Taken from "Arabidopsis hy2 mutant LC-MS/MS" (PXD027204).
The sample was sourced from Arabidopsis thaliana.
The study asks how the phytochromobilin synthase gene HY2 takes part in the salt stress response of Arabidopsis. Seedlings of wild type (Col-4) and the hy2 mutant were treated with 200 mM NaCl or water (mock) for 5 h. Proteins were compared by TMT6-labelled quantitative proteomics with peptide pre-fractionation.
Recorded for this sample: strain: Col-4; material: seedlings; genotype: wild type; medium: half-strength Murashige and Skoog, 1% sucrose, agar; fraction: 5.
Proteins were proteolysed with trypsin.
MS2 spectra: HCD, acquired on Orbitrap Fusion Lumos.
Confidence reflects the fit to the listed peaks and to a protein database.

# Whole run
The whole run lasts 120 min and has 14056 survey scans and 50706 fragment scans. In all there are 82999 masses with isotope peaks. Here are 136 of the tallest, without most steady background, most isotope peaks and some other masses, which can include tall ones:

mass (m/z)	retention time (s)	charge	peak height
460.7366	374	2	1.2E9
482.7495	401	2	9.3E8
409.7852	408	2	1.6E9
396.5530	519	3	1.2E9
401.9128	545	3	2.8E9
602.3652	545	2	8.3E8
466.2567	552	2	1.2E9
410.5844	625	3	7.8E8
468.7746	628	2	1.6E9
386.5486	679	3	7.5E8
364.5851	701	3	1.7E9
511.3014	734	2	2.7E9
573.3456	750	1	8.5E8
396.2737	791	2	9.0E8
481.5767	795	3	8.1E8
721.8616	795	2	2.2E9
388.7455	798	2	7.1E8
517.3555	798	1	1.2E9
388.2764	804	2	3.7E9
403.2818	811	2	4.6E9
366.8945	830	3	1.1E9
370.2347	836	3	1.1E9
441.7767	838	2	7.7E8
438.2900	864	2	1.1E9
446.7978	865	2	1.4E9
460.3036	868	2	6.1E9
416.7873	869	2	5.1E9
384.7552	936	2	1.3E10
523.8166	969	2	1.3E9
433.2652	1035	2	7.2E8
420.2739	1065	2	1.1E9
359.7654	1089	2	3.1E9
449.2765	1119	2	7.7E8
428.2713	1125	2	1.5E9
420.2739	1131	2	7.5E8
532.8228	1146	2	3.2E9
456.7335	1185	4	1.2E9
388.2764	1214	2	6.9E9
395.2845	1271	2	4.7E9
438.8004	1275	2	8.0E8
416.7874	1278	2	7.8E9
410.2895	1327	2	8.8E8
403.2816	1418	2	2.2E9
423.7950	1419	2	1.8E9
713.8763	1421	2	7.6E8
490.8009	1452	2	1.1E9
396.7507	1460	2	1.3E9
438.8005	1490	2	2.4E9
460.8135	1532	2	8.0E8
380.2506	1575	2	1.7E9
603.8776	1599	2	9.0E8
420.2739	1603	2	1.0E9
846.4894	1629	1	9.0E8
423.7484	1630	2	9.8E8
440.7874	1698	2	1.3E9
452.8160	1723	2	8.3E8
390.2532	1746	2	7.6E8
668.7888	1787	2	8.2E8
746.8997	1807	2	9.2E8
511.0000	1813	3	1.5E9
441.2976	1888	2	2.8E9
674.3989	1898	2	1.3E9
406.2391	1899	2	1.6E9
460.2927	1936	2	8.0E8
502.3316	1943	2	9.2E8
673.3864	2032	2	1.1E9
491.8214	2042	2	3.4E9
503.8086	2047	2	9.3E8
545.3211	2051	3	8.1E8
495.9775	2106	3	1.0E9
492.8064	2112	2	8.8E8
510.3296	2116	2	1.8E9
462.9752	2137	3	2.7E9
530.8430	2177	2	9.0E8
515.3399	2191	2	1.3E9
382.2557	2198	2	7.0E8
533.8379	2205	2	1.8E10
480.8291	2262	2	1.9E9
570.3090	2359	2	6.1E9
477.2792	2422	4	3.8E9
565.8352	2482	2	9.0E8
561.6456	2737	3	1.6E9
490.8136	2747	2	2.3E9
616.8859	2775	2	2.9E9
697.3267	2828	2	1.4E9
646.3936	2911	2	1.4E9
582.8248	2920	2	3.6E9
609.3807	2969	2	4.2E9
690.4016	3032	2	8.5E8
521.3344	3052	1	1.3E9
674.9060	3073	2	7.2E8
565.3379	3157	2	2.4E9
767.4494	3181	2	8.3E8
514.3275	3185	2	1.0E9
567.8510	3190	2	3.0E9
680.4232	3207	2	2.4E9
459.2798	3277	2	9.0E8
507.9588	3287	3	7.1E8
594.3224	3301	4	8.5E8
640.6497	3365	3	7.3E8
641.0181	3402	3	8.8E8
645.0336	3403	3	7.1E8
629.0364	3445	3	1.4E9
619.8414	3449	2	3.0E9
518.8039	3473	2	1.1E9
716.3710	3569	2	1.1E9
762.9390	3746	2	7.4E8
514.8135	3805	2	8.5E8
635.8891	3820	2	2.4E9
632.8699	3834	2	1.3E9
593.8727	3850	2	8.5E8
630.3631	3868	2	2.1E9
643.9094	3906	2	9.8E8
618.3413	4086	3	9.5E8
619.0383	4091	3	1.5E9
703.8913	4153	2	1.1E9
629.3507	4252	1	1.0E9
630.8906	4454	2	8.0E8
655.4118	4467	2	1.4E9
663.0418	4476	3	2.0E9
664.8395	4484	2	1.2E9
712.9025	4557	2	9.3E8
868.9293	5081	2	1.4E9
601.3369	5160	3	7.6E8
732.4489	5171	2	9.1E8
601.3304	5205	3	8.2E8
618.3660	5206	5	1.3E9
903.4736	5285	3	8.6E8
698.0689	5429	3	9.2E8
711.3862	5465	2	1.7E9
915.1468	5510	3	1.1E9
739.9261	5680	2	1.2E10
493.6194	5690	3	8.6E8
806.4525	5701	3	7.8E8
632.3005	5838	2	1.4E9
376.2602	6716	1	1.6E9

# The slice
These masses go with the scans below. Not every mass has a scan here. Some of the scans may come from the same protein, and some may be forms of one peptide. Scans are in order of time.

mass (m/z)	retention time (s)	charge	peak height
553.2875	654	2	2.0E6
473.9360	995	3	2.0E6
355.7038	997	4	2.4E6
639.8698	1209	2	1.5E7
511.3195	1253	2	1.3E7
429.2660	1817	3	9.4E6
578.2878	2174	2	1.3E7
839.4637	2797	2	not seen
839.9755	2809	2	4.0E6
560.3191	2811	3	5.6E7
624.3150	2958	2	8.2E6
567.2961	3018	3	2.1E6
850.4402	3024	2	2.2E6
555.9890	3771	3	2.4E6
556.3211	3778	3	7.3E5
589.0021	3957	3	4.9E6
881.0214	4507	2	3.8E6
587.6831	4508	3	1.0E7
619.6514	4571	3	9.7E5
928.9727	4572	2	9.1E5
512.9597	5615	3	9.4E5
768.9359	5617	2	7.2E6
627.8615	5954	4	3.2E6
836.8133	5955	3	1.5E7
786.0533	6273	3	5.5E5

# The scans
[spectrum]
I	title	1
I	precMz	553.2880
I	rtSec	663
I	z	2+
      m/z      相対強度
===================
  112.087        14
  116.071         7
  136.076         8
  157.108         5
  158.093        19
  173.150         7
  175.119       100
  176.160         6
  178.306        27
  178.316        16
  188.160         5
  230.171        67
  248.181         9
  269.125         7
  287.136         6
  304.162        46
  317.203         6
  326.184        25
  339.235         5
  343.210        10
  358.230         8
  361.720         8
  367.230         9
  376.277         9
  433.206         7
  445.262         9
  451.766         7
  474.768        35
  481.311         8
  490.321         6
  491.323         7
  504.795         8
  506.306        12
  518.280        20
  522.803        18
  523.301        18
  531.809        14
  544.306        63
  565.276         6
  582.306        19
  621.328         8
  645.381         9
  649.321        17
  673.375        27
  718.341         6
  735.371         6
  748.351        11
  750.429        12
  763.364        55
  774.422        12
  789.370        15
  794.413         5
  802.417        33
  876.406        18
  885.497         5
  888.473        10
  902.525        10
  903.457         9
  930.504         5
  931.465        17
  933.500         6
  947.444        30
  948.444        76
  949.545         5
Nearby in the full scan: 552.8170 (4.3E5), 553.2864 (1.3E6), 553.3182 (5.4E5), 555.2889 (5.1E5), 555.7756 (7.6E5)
Peak labels: 175.119 = y1; 304.162 = y2; 433.206 = y3; 748.351 = y6; 358.230 = b1; 445.262 = b2; 673.375 = b4; 802.417 = b5; 931.465 = b6; 157.108 = y1-H2O; 158.093 = y1-NH3; 287.136 = y2-NH3; 645.381 = a4; 774.422 = a5; 112.087 = imm R-NH3; 230.171 = intact tag
Rank 1: (+229.16)-QSVEEER - probable, 95%
From: Villin-4 (VLN4, O65570)

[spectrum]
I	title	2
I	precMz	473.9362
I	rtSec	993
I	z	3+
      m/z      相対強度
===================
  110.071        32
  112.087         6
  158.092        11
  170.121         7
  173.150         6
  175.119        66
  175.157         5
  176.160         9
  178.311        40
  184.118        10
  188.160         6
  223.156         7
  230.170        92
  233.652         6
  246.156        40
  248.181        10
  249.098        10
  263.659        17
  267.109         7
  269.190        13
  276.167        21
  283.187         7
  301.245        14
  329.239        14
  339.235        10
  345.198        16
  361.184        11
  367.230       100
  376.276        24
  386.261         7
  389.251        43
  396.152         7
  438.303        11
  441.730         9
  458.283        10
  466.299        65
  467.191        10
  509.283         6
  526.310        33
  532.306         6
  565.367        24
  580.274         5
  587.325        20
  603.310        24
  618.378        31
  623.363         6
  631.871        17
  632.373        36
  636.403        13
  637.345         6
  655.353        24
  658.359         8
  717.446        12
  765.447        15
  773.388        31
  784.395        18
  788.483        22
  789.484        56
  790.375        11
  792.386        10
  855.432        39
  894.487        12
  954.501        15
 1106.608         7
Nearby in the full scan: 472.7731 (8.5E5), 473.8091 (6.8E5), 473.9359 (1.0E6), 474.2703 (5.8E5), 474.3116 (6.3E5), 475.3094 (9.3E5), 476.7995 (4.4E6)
Peak labels: 175.119 = y1; 276.167 = y2; 389.251 = y3; 526.310 = y4; 263.659 = y4²⁺; 655.353 = y5; 784.395 = y6; 855.432 = y7; 954.501 = y8; 367.230 = b1; 184.118 = b1²⁺; 466.299 = b2; 233.652 = b2²⁺; 565.367 = b3; 283.187 = b3²⁺; 636.403 = b4; 765.447 = b5; 894.487 = b6; 158.092 = y1-NH3; 509.283 = y4-NH3; 637.345 = y5-H2O; 339.235 = a1; 438.303 = a2; 249.098 = int(EH-H2O); 267.109 = int(EH); 396.152 = int(EEH); 467.191 = int(AEEH); 110.071 = imm H; 112.087 = imm R-NH3; 230.170 = intact tag
Rank 1: (+229.16)-HVVAEEHITR - secure, 99%
From: Villin-4 (VLN4, O65570)

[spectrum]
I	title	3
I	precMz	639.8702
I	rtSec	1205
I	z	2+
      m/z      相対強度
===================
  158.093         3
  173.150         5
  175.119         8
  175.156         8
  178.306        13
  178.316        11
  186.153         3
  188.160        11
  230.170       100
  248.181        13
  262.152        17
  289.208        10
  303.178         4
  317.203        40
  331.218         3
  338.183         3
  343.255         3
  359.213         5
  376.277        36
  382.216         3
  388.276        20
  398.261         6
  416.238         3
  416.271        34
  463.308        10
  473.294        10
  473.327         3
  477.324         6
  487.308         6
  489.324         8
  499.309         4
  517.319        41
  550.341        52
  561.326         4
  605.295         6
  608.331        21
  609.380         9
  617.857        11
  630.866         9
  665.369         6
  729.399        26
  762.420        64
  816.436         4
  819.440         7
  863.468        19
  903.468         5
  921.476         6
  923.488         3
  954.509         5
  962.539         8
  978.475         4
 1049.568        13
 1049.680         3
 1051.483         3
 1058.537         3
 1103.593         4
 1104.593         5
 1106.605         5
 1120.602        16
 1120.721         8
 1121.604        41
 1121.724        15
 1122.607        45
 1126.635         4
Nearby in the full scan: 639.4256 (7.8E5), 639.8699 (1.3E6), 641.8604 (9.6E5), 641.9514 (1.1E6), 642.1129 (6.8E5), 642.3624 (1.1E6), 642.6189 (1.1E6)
Peak labels: 376.277 = y1; 463.308 = y2; 550.341 = y3; 665.369 = y4; 762.420 = y5; 863.468 = y6; 962.539 = y7; 317.203 = b1; 416.271 = b2; 517.319 = b3; 729.399 = b5; 816.436 = b6; 903.468 = b7; 398.261 = b2-H2O; 499.309 = b3-H2O; 289.208 = a1; 388.276 = a2; 489.324 = a3; 630.866 = precursor-H2O²⁺; 230.170 = intact tag
Rank 1: (+229.16)-SVTPDSSK(+229.16) - secure, 99%
From: Villin-4 (VLN4, O65570)

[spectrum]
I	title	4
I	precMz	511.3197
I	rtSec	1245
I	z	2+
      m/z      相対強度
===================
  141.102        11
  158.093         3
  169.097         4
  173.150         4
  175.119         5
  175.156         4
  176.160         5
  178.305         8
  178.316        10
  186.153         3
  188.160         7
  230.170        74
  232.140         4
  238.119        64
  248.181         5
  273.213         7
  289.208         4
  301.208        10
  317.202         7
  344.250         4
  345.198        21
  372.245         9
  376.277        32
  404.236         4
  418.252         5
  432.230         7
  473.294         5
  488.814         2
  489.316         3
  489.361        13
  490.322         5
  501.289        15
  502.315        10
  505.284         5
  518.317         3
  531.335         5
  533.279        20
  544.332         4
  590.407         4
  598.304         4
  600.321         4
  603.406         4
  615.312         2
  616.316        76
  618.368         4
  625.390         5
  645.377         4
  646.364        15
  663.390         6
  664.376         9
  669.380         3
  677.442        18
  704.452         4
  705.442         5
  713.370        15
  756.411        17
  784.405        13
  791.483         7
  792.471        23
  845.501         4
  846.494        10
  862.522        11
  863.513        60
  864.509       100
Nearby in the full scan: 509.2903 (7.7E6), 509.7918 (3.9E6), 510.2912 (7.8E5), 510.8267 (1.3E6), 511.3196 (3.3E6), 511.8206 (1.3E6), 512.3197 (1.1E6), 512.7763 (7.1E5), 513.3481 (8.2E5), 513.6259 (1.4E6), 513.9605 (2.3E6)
Peak labels: nothing assigned
Rank 1: no confident match

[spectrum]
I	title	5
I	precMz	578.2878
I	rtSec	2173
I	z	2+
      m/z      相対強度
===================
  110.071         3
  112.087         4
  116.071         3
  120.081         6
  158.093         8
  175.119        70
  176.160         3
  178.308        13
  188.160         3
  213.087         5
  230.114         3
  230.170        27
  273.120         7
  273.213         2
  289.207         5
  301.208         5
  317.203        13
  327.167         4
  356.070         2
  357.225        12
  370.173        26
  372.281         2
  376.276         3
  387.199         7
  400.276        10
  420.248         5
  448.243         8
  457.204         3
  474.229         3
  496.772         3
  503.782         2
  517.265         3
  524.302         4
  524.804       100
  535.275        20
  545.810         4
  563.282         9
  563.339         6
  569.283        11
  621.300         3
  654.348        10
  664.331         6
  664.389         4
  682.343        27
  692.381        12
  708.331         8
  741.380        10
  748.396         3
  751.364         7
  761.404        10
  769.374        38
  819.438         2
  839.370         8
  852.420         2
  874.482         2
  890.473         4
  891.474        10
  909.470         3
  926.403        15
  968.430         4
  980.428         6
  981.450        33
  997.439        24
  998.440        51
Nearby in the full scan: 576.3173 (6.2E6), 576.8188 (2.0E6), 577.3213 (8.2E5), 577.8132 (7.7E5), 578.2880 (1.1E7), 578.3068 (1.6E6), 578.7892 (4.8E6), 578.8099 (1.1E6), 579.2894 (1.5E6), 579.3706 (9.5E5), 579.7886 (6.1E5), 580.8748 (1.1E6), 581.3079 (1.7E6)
Peak labels: 175.119 = y1; 387.199 = y3; 474.229 = y4; 621.300 = y5; 708.331 = y6; 839.370 = y7; 317.203 = b1; 448.243 = b2; 535.275 = b3; 682.343 = b4; 769.374 = b5; 981.450 = b7; 158.093 = y1-NH3; 273.120 = y2-NH3; 370.173 = y3-NH3; 457.204 = y4-NH3; 517.265 = b3-H2O; 664.331 = b4-H2O; 751.364 = b5-H2O; 289.207 = a1; 420.248 = a2; 654.348 = a4; 741.380 = a5; 569.283 = precursor-H2O²⁺; 213.087 = int(PD); 112.087 = imm R-NH3; 120.081 = imm F; 230.170 = intact tag
Rank 1: (+229.16)-SMSFSPDR - secure, 99%
From: Villin-4 (VLN4, O65570)

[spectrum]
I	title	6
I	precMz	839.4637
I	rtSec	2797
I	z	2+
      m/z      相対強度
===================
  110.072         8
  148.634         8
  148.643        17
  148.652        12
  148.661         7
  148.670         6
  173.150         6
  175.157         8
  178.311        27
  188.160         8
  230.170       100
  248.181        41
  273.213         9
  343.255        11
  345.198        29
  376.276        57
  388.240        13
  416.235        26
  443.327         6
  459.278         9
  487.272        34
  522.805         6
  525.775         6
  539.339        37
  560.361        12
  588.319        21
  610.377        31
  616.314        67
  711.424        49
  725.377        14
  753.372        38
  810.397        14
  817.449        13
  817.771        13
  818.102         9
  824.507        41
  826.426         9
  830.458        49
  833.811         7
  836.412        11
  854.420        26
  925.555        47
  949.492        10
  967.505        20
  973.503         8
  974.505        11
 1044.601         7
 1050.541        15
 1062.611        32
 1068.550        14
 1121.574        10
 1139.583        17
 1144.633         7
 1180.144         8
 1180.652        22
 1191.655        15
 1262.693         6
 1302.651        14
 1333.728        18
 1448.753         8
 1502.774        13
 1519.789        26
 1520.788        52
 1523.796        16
Peak labels: 376.276 = y1; 539.339 = y2; 610.377 = y3; 711.424 = y4; 824.507 = y5; 925.555 = y6; 1062.611 = y7; 1191.655 = y8; 1262.693 = y9; 1333.728 = y10; 345.198 = b1; 416.235 = b2; 487.272 = b3; 616.314 = b4; 753.372 = b5; 854.420 = b6; 967.505 = b7; 1068.550 = b8; 1139.583 = b9; 1302.651 = b10; 1044.601 = y7-H2O; 522.805 = y7-H2O²⁺; 836.412 = b6-H2O; 949.492 = b7-H2O; 1050.541 = b8-H2O; 525.775 = b8-H2O²⁺; 1121.574 = b9-H2O; 388.240 = a2; 459.278 = a3; 588.319 = a4; 725.377 = a5; 826.426 = a6; 830.458 = precursor-H2O²⁺; 110.072 = imm H; 230.170 = intact tag
Rank 1: (+229.16)-DAAEHTLTAYK(+229.16) - secure, 99%
From: 14-3-3-like protein GF14 chi (GRF1, P42643) (or a close relative)

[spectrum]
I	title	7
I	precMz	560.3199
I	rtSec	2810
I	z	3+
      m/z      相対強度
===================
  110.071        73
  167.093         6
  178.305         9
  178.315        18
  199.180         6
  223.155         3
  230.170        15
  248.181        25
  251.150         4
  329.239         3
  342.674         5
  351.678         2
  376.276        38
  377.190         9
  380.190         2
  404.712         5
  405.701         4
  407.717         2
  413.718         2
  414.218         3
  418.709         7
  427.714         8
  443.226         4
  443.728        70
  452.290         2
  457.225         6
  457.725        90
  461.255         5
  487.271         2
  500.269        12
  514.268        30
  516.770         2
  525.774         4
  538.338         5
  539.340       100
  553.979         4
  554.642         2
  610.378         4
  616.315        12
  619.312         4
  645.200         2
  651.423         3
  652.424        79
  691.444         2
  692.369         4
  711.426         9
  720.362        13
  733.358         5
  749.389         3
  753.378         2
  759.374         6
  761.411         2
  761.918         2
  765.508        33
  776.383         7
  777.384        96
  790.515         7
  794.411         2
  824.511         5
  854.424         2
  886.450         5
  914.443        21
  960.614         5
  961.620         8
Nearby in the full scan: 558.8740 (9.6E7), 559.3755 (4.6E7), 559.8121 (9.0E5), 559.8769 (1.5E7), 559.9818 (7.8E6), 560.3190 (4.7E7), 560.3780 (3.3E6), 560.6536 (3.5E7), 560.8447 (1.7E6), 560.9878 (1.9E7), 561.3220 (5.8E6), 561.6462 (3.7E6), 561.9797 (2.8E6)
Peak labels: 376.276 = y1; 539.340 = y2; 610.378 = y3; 711.426 = y4; 824.511 = y5; 487.271 = b3; 616.315 = b4; 753.378 = b5; 377.190 = b5²⁺; 854.424 = b6; 427.714 = b6²⁺; 418.709 = b6-H2O²⁺; 525.774 = b8-H2O²⁺; 553.979 = precursor-H2O³⁺; 110.071 = imm H; 230.170 = intact tag
Rank 1: (+229.16)-DAAEHTLTAYK(+229.16) via the M+1 peak - probable, 90%
From: 14-3-3-like protein GF14 chi (GRF1, P42643) (or a close relative)

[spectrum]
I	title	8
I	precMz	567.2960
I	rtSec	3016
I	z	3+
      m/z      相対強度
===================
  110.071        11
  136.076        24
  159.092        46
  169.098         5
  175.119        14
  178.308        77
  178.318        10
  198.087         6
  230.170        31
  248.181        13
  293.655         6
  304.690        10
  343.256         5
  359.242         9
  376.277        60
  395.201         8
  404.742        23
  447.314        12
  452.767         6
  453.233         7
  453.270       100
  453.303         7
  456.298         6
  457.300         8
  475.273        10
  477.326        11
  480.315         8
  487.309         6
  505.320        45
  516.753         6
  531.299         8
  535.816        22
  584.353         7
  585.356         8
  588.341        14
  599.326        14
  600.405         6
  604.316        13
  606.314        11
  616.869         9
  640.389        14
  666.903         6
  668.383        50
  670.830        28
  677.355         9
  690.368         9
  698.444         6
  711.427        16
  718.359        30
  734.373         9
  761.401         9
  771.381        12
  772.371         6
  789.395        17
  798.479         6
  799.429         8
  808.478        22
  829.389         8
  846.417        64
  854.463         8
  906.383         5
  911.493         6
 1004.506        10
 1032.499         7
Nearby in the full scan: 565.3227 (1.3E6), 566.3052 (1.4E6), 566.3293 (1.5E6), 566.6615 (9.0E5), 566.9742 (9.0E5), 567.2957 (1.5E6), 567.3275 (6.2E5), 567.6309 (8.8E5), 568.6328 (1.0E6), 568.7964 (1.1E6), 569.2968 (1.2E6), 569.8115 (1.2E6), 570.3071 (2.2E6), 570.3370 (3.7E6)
Peak labels: 376.277 = y1; 505.320 = y2; 668.383 = y3; 854.463 = y4; 911.493 = y5; 475.273 = b3; 604.316 = b4; 718.359 = b5; 789.395 = b6; 846.417 = b7; 1032.499 = b8; 487.309 = y2-H2O; 771.381 = b6-H2O; 772.371 = b6-NH3; 829.389 = b7-NH3; 690.368 = a5; 761.401 = a6; 1004.506 = a8; 136.076 = imm Y; 159.092 = imm W; 230.170 = intact tag
Rank 1: (+229.16)-SGTENAGWYEK(+229.16) - secure, 99%
From: Protein EARLY STARVATION 1, chloroplastic (ESV1, F4I9G2)

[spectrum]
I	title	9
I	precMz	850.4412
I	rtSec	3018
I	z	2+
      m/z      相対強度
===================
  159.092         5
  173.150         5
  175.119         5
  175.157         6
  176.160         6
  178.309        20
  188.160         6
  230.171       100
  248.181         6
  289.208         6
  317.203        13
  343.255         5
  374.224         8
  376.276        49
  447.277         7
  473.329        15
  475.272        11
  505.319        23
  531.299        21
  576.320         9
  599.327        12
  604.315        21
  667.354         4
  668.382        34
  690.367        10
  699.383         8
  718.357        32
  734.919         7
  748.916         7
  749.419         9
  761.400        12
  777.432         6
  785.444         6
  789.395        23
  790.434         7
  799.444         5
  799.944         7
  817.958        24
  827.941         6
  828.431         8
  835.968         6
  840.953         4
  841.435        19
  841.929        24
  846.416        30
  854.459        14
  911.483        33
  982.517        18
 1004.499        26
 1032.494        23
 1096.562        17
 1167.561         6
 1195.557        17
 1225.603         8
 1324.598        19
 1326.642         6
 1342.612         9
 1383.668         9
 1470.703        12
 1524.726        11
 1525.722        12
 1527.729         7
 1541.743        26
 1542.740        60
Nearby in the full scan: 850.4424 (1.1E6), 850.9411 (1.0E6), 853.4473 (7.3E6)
The same neutral mass as scan 8, at another charge and at about the same time. Recurring here: that scan's b6, b7, b8, y1, y2, y3, y4 and y5.
Peak labels: 376.276 = y1; 505.319 = y2; 668.382 = y3; 854.459 = y4; 911.483 = y5; 982.517 = y6; 1096.562 = y7; 1225.603 = y8; 1326.642 = y9; 1383.668 = y10; 317.203 = b1; 374.224 = b2; 475.272 = b3; 604.315 = b4; 718.357 = b5; 789.395 = b6; 846.416 = b7; 1032.494 = b8; 1195.557 = b9; 1324.598 = b10; 289.208 = a1; 447.277 = a3; 576.320 = a4; 690.367 = a5; 761.400 = a6; 1004.499 = a8; 1167.561 = a9; 841.435 = precursor-H2O²⁺; 841.929 = precursor-NH3²⁺; 159.092 = imm W; 230.171 = intact tag
Rank 1: (+229.16)-SGTENAGWYEK(+229.16) - secure, 99%
From: Protein EARLY STARVATION 1, chloroplastic (ESV1, F4I9G2)

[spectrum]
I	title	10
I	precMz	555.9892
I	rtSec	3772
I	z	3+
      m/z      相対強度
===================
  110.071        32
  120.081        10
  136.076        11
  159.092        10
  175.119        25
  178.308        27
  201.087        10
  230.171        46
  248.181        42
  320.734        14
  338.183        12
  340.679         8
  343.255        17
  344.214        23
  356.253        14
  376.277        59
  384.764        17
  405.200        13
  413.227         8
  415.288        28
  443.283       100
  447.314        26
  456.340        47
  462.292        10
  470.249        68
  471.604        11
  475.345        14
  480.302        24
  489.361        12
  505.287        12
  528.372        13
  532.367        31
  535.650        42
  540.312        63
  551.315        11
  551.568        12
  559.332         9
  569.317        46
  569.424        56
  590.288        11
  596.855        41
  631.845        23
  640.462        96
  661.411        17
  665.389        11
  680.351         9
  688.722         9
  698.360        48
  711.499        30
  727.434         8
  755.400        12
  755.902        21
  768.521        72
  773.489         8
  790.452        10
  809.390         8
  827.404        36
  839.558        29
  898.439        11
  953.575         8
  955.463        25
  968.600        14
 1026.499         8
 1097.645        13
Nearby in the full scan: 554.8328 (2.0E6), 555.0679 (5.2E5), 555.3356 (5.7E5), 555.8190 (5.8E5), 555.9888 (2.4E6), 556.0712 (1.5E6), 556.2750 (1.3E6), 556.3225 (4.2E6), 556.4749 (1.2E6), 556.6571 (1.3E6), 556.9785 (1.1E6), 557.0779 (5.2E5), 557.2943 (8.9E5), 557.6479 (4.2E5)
Peak labels: 175.119 = y1; 413.227 = y3; 470.249 = y4; 569.317 = y5; 698.360 = y6; 827.404 = y7; 898.439 = y8; 955.463 = y9; 1026.499 = y10; 343.255 = b1; 456.340 = b2; 569.424 = b3; 640.462 = b4; 711.499 = b5; 768.521 = b6; 839.558 = b7; 968.600 = b8; 1097.645 = b9; 680.351 = y6-H2O; 340.679 = y6-H2O²⁺; 809.390 = y7-H2O; 405.200 = y7-H2O²⁺; 201.087 = int(AE); 110.071 = imm H; 230.171 = intact tag
Rank 1: (+229.16)-ILIAAGAEEVGTHR - secure, 99%
From: Long-chain-alcohol oxidase FAO3 (FAO3, Q9LW56)

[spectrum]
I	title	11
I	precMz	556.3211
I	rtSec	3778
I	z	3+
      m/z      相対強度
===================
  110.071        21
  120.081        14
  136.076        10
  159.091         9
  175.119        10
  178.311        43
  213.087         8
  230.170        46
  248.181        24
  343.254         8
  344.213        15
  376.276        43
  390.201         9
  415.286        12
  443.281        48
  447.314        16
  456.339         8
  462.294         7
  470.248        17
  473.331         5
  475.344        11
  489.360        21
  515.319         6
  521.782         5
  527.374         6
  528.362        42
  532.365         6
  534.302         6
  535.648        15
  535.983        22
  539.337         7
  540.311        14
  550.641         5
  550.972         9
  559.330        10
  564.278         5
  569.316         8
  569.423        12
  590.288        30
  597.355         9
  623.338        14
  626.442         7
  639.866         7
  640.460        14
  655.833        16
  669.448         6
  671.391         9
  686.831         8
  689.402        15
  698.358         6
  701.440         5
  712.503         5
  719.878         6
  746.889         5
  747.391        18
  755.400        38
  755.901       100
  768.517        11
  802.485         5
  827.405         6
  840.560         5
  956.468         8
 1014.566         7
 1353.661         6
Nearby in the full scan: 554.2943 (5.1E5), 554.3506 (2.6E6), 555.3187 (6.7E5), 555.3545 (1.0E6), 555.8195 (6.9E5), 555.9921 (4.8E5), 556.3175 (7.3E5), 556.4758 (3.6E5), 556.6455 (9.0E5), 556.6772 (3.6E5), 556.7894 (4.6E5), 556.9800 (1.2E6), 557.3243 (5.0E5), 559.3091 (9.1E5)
Peak labels: 175.119 = y1; 470.248 = y4; 569.316 = y5; 698.358 = y6; 827.405 = y7; 343.254 = b1; 456.339 = b2; 569.423 = b3; 640.460 = b4; 768.517 = b6; 110.071 = imm H; 230.170 = intact tag
Rank 1: (+229.16)-ILIAAGAEEVGTHR via the M+1 peak - probable, 90%
From: Long-chain-alcohol oxidase FAO3 (FAO3, Q9LW56)

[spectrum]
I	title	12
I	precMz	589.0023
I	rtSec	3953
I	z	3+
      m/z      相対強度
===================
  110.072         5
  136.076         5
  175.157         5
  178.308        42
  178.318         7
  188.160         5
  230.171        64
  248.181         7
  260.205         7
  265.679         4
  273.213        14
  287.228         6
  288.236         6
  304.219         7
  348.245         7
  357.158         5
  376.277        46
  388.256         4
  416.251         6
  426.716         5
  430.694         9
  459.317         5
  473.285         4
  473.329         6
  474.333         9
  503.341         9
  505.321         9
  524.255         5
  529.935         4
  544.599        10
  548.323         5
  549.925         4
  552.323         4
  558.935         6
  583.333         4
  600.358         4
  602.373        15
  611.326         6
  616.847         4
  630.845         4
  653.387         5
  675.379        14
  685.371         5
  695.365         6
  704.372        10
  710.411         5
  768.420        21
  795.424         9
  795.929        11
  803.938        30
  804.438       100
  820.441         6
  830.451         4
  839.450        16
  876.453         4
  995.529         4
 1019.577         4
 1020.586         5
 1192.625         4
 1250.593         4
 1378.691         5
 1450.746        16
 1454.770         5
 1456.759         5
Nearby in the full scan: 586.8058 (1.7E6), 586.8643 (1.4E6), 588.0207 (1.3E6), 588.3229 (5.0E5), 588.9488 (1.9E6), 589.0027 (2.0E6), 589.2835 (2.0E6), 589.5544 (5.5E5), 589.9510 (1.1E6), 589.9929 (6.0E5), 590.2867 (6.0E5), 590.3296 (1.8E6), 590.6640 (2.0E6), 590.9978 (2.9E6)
Peak labels: 376.277 = y1; 505.321 = y2; 820.441 = y4; 675.379 = y7²⁺; 416.251 = b1; 473.285 = b4²⁺; 630.845 = b6²⁺; 695.365 = b7²⁺; 388.256 = a1; 583.333 = precursor-NH3³⁺; 230.171 = intact tag
Rank 1: (+229.16)-WGDK(+229.16)WEEK(+229.16) - probable, 90%
From: Protein EARLY STARVATION 1, chloroplastic (ESV1, F4I9G2)

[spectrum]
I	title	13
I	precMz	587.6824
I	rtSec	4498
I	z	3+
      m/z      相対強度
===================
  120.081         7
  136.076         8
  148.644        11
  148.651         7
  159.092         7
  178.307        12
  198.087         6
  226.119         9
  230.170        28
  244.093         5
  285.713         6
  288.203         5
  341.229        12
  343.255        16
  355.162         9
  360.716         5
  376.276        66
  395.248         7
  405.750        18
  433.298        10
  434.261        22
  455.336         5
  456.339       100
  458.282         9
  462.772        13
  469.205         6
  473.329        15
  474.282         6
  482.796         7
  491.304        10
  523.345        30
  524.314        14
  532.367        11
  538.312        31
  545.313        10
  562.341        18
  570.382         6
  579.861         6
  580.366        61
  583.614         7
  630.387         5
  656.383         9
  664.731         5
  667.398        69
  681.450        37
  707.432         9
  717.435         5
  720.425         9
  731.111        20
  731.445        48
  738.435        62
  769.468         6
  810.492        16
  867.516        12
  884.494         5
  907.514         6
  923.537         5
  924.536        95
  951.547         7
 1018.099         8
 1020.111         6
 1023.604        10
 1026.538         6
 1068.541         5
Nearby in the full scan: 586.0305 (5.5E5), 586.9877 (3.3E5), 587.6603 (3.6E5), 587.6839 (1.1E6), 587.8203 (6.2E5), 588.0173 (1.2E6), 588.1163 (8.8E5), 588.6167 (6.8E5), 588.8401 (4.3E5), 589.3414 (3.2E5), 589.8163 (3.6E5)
Peak labels: 376.276 = y1; 523.345 = y2; 580.366 = y3; 667.398 = y4; 738.435 = y5; 951.547 = y8; 343.255 = b1; 456.339 = b2; 681.450 = b4; 810.492 = b5; 867.516 = b6; 924.536 = b7; 1023.604 = b8; 720.425 = y5-H2O; 360.716 = y5-H2O²⁺; 907.514 = b7-NH3; 226.119 = int(PQ); 244.093 = int(EGG); 355.162 = int(PQE); 469.205 = int(PQEGG); 120.081 = imm F; 230.170 = intact tag
Rank 1: (+229.16)-IIPQEGGVASGFK(+229.16) - secure, 99%
From: Villin-4 (VLN4, O65570)

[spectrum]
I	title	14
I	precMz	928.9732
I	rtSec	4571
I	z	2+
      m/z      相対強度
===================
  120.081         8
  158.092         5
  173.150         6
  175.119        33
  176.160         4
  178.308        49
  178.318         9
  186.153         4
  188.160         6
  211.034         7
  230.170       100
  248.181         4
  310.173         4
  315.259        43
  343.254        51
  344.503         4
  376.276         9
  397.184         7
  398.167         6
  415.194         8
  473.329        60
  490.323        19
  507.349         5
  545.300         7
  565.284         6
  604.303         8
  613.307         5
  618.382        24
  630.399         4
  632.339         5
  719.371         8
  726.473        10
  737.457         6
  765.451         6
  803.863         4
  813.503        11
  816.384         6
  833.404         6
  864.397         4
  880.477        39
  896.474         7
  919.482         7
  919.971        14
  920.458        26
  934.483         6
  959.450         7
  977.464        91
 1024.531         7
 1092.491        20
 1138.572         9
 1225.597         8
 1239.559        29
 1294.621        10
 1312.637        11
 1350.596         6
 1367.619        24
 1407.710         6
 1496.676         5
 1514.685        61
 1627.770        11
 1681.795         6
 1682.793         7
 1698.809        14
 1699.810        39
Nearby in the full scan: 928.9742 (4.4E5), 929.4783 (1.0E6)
Peak labels: 175.119 = y1; 545.300 = y4; 632.339 = y5; 719.371 = y6; 833.404 = y7; 977.464 = y9; 1092.491 = y10; 1239.559 = y11; 1367.619 = y12; 1514.685 = y13; 343.254 = b1; 490.323 = b2; 618.382 = b3; 765.451 = b4; 880.477 = b5; 1024.531 = b7; 1138.572 = b8; 1225.597 = b9; 1312.637 = b10; 158.092 = y1-NH3; 415.194 = y3-NH3; 816.384 = y7-NH3; 959.450 = y9-H2O; 1350.596 = y12-NH3; 1496.676 = y13-H2O; 919.482 = b6-H2O; 1294.621 = b10-H2O; 1407.710 = b11-H2O; 315.259 = a1; 737.457 = a4; 919.971 = precursor-H2O²⁺; 120.081 = imm F; 230.170 = intact tag
Rank 1: (+229.16)-IFQFN(+0.98)GSNSSIQER - secure, 99%
From: Villin-4 (VLN4, O65570)

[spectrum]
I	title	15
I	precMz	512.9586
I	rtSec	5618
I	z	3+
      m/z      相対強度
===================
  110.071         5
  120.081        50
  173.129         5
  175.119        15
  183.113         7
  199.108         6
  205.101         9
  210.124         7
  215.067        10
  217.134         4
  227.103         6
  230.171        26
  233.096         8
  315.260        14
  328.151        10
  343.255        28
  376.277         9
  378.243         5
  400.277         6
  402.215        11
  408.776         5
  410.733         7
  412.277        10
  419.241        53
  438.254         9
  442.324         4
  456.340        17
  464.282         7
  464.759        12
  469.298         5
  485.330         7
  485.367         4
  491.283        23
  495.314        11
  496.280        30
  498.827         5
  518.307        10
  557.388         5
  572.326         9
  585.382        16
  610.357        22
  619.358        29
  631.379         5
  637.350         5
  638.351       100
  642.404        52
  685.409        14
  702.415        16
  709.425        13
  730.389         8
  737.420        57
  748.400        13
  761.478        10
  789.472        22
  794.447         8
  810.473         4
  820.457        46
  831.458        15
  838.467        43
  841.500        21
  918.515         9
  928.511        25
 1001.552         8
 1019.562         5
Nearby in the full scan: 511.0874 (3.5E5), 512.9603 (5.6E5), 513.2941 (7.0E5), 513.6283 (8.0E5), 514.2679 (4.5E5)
Peak labels: 175.119 = y1; 419.241 = y3; 210.124 = y3²⁺; 518.307 = y4; 619.358 = y5; 748.400 = y6; 343.255 = b1; 456.340 = b2; 585.382 = b3; 642.404 = b4; 789.472 = b5; 918.515 = b6; 1019.562 = b7; 402.215 = y3-NH3; 730.389 = y6-H2O; 1001.552 = b7-H2O; 315.260 = a1; 557.388 = a3; 761.478 = a5; 120.081 = imm F; 230.171 = intact tag
Rank 1: (+229.16)-IIEGFETVPFR - secure, 99%
From: Villin-4 (VLN4, O65570)

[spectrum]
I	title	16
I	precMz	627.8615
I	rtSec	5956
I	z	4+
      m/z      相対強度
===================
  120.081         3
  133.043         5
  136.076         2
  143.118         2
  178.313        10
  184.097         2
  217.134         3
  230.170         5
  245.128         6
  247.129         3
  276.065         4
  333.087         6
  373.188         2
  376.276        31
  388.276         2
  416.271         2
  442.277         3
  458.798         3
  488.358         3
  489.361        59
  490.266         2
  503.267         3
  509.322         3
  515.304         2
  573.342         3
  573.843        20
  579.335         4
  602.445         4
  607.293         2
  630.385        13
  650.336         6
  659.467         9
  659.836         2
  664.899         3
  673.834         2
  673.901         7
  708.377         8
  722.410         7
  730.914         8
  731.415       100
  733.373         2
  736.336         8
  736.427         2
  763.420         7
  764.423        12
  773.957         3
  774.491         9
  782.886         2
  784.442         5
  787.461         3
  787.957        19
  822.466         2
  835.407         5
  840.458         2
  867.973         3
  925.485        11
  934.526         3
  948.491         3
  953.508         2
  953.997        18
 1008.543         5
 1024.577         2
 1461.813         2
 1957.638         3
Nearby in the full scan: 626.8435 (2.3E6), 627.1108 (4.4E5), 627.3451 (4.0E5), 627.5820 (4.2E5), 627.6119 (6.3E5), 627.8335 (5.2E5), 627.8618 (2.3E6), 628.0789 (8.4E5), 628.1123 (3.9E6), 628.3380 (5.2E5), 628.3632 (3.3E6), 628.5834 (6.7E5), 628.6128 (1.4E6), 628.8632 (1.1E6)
Peak labels: 376.276 = y1; 489.361 = y2; 602.445 = y3; 659.467 = y4; 774.491 = y5; 934.526 = y6; 458.798 = b4²⁺; 509.322 = b5²⁺; 573.843 = b6²⁺; 630.385 = b7²⁺; 673.901 = b8²⁺; 1461.813 = b9; 731.415 = b9²⁺; 787.957 = b10²⁺; 867.973 = b11²⁺; 925.485 = b12²⁺; 953.997 = b13²⁺; 515.304 = y7-H2O²⁺; 664.899 = b8-H2O²⁺; 722.410 = b9-H2O²⁺; 276.065 = int(C(+57.02)D); 333.087 = int(C(+57.02)DG); 133.043 = imm C(cam); 230.170 = intact tag
Rank 1: (+229.16)-SK(+229.16)IETELSDIC(+57.02)DGILK(+229.16) - secure, 99%
From: 14-3-3-like protein GF14 chi (GRF1, P42643)

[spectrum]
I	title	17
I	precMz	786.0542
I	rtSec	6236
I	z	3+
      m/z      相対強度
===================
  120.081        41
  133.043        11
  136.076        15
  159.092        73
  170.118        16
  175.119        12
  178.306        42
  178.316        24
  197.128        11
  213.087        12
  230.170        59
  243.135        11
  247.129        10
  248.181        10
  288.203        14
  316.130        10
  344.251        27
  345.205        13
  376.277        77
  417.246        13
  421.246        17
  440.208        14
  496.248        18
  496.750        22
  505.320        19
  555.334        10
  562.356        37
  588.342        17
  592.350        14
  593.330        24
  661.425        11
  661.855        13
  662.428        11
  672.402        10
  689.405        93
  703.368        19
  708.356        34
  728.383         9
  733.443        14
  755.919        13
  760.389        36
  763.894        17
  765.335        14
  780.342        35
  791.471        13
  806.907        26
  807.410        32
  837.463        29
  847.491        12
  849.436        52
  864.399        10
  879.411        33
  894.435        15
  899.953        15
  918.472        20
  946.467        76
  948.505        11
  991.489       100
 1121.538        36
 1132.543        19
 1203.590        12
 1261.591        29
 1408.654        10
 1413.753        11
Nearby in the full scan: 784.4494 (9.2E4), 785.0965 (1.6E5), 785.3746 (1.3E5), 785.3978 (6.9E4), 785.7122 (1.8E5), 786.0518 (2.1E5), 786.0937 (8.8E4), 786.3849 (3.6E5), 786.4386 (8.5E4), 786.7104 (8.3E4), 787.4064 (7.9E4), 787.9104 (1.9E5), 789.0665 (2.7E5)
Peak labels: 376.277 = y1; 505.320 = y2; 592.350 = y3; 689.405 = y4; 345.205 = y4²⁺; 849.436 = y5; 948.505 = y6; 588.342 = b3; 703.368 = b4; 760.389 = b5; 946.467 = b6; 1132.543 = b7; 1261.591 = b8; 1408.654 = b9; 918.472 = a6; 120.081 = imm F; 133.043 = imm C(cam); 159.092 = imm W; 230.170 = intact tag
Rank 1: (+229.16)-QMVDGWWEFVC(+57.02)PSEK(+229.16) - secure, 99%
From: Probable carboxylesterase 2 (CXE2, Q9SX78)

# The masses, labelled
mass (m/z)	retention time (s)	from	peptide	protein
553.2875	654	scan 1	(+229.16)-QSVEEER	VLN4
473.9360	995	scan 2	(+229.16)-HVVAEEHITR	VLN4
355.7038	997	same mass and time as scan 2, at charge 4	(+229.16)-HVVAEEHITR	VLN4
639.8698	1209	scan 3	(+229.16)-SVTPDSSK(+229.16)	VLN4
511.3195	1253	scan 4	unknown	-
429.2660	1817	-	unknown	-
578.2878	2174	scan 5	(+229.16)-SMSFSPDR	VLN4
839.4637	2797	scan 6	(+229.16)-DAAEHTLTAYK(+229.16)	GRF1 (or a close relative)
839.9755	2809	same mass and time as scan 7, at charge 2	(+229.16)-DAAEHTLTAYK(+229.16) via the M+1 peak	GRF1 (or a close relative)
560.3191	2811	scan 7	(+229.16)-DAAEHTLTAYK(+229.16) via the M+1 peak	GRF1 (or a close relative)
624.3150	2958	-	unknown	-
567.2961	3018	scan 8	(+229.16)-SGTENAGWYEK(+229.16)	ESV1
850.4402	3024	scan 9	(+229.16)-SGTENAGWYEK(+229.16)	ESV1
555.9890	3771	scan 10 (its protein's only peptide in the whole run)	(+229.16)-ILIAAGAEEVGTHR	FAO3 (rests on one peptide)
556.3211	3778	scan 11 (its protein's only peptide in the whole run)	(+229.16)-ILIAAGAEEVGTHR via the M+1 peak	FAO3 (rests on one peptide)
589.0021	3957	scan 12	(+229.16)-WGDK(+229.16)WEEK(+229.16)	ESV1
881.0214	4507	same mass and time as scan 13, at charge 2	(+229.16)-IIPQEGGVASGFK(+229.16)	VLN4
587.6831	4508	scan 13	(+229.16)-IIPQEGGVASGFK(+229.16)	VLN4
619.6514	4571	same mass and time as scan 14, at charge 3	(+229.16)-IFQFN(+0.98)GSNSSIQER	VLN4
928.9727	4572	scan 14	(+229.16)-IFQFN(+0.98)GSNSSIQER	VLN4
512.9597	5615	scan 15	(+229.16)-IIEGFETVPFR	VLN4
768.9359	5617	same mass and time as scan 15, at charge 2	(+229.16)-IIEGFETVPFR	VLN4
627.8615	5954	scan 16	(+229.16)-SK(+229.16)IETELSDIC(+57.02)DGILK(+229.16)	GRF1
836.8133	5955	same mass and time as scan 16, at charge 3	(+229.16)-SK(+229.16)IETELSDIC(+57.02)DGILK(+229.16)	GRF1
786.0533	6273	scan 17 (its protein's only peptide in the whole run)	(+229.16)-QMVDGWWEFVC(+57.02)PSEK(+229.16)	CXE2 (rests on one peptide)

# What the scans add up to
- Scans 1, 2, 3, 5, 13, 14 and 15: 7 peptides of Villin-4 (VLN4, O65570). These scans cover residues 118-140, 176-189, 328-338, 444-450, 773-780 and 819-826 of its 974 residues.
- Scans 6, 7 and 16: 2 peptides of 14-3-3-like protein GF14 chi (GRF1, P42643). These scans cover residues 95-110 and 151-161 of its 267 residues. 1 of the peptides could also come from a close relative.
- Scans 8, 9 and 12: 2 peptides of Protein EARLY STARVATION 1, chloroplastic (ESV1, F4I9G2). These scans cover residues 243-253 and 309-316 of its 426 residues.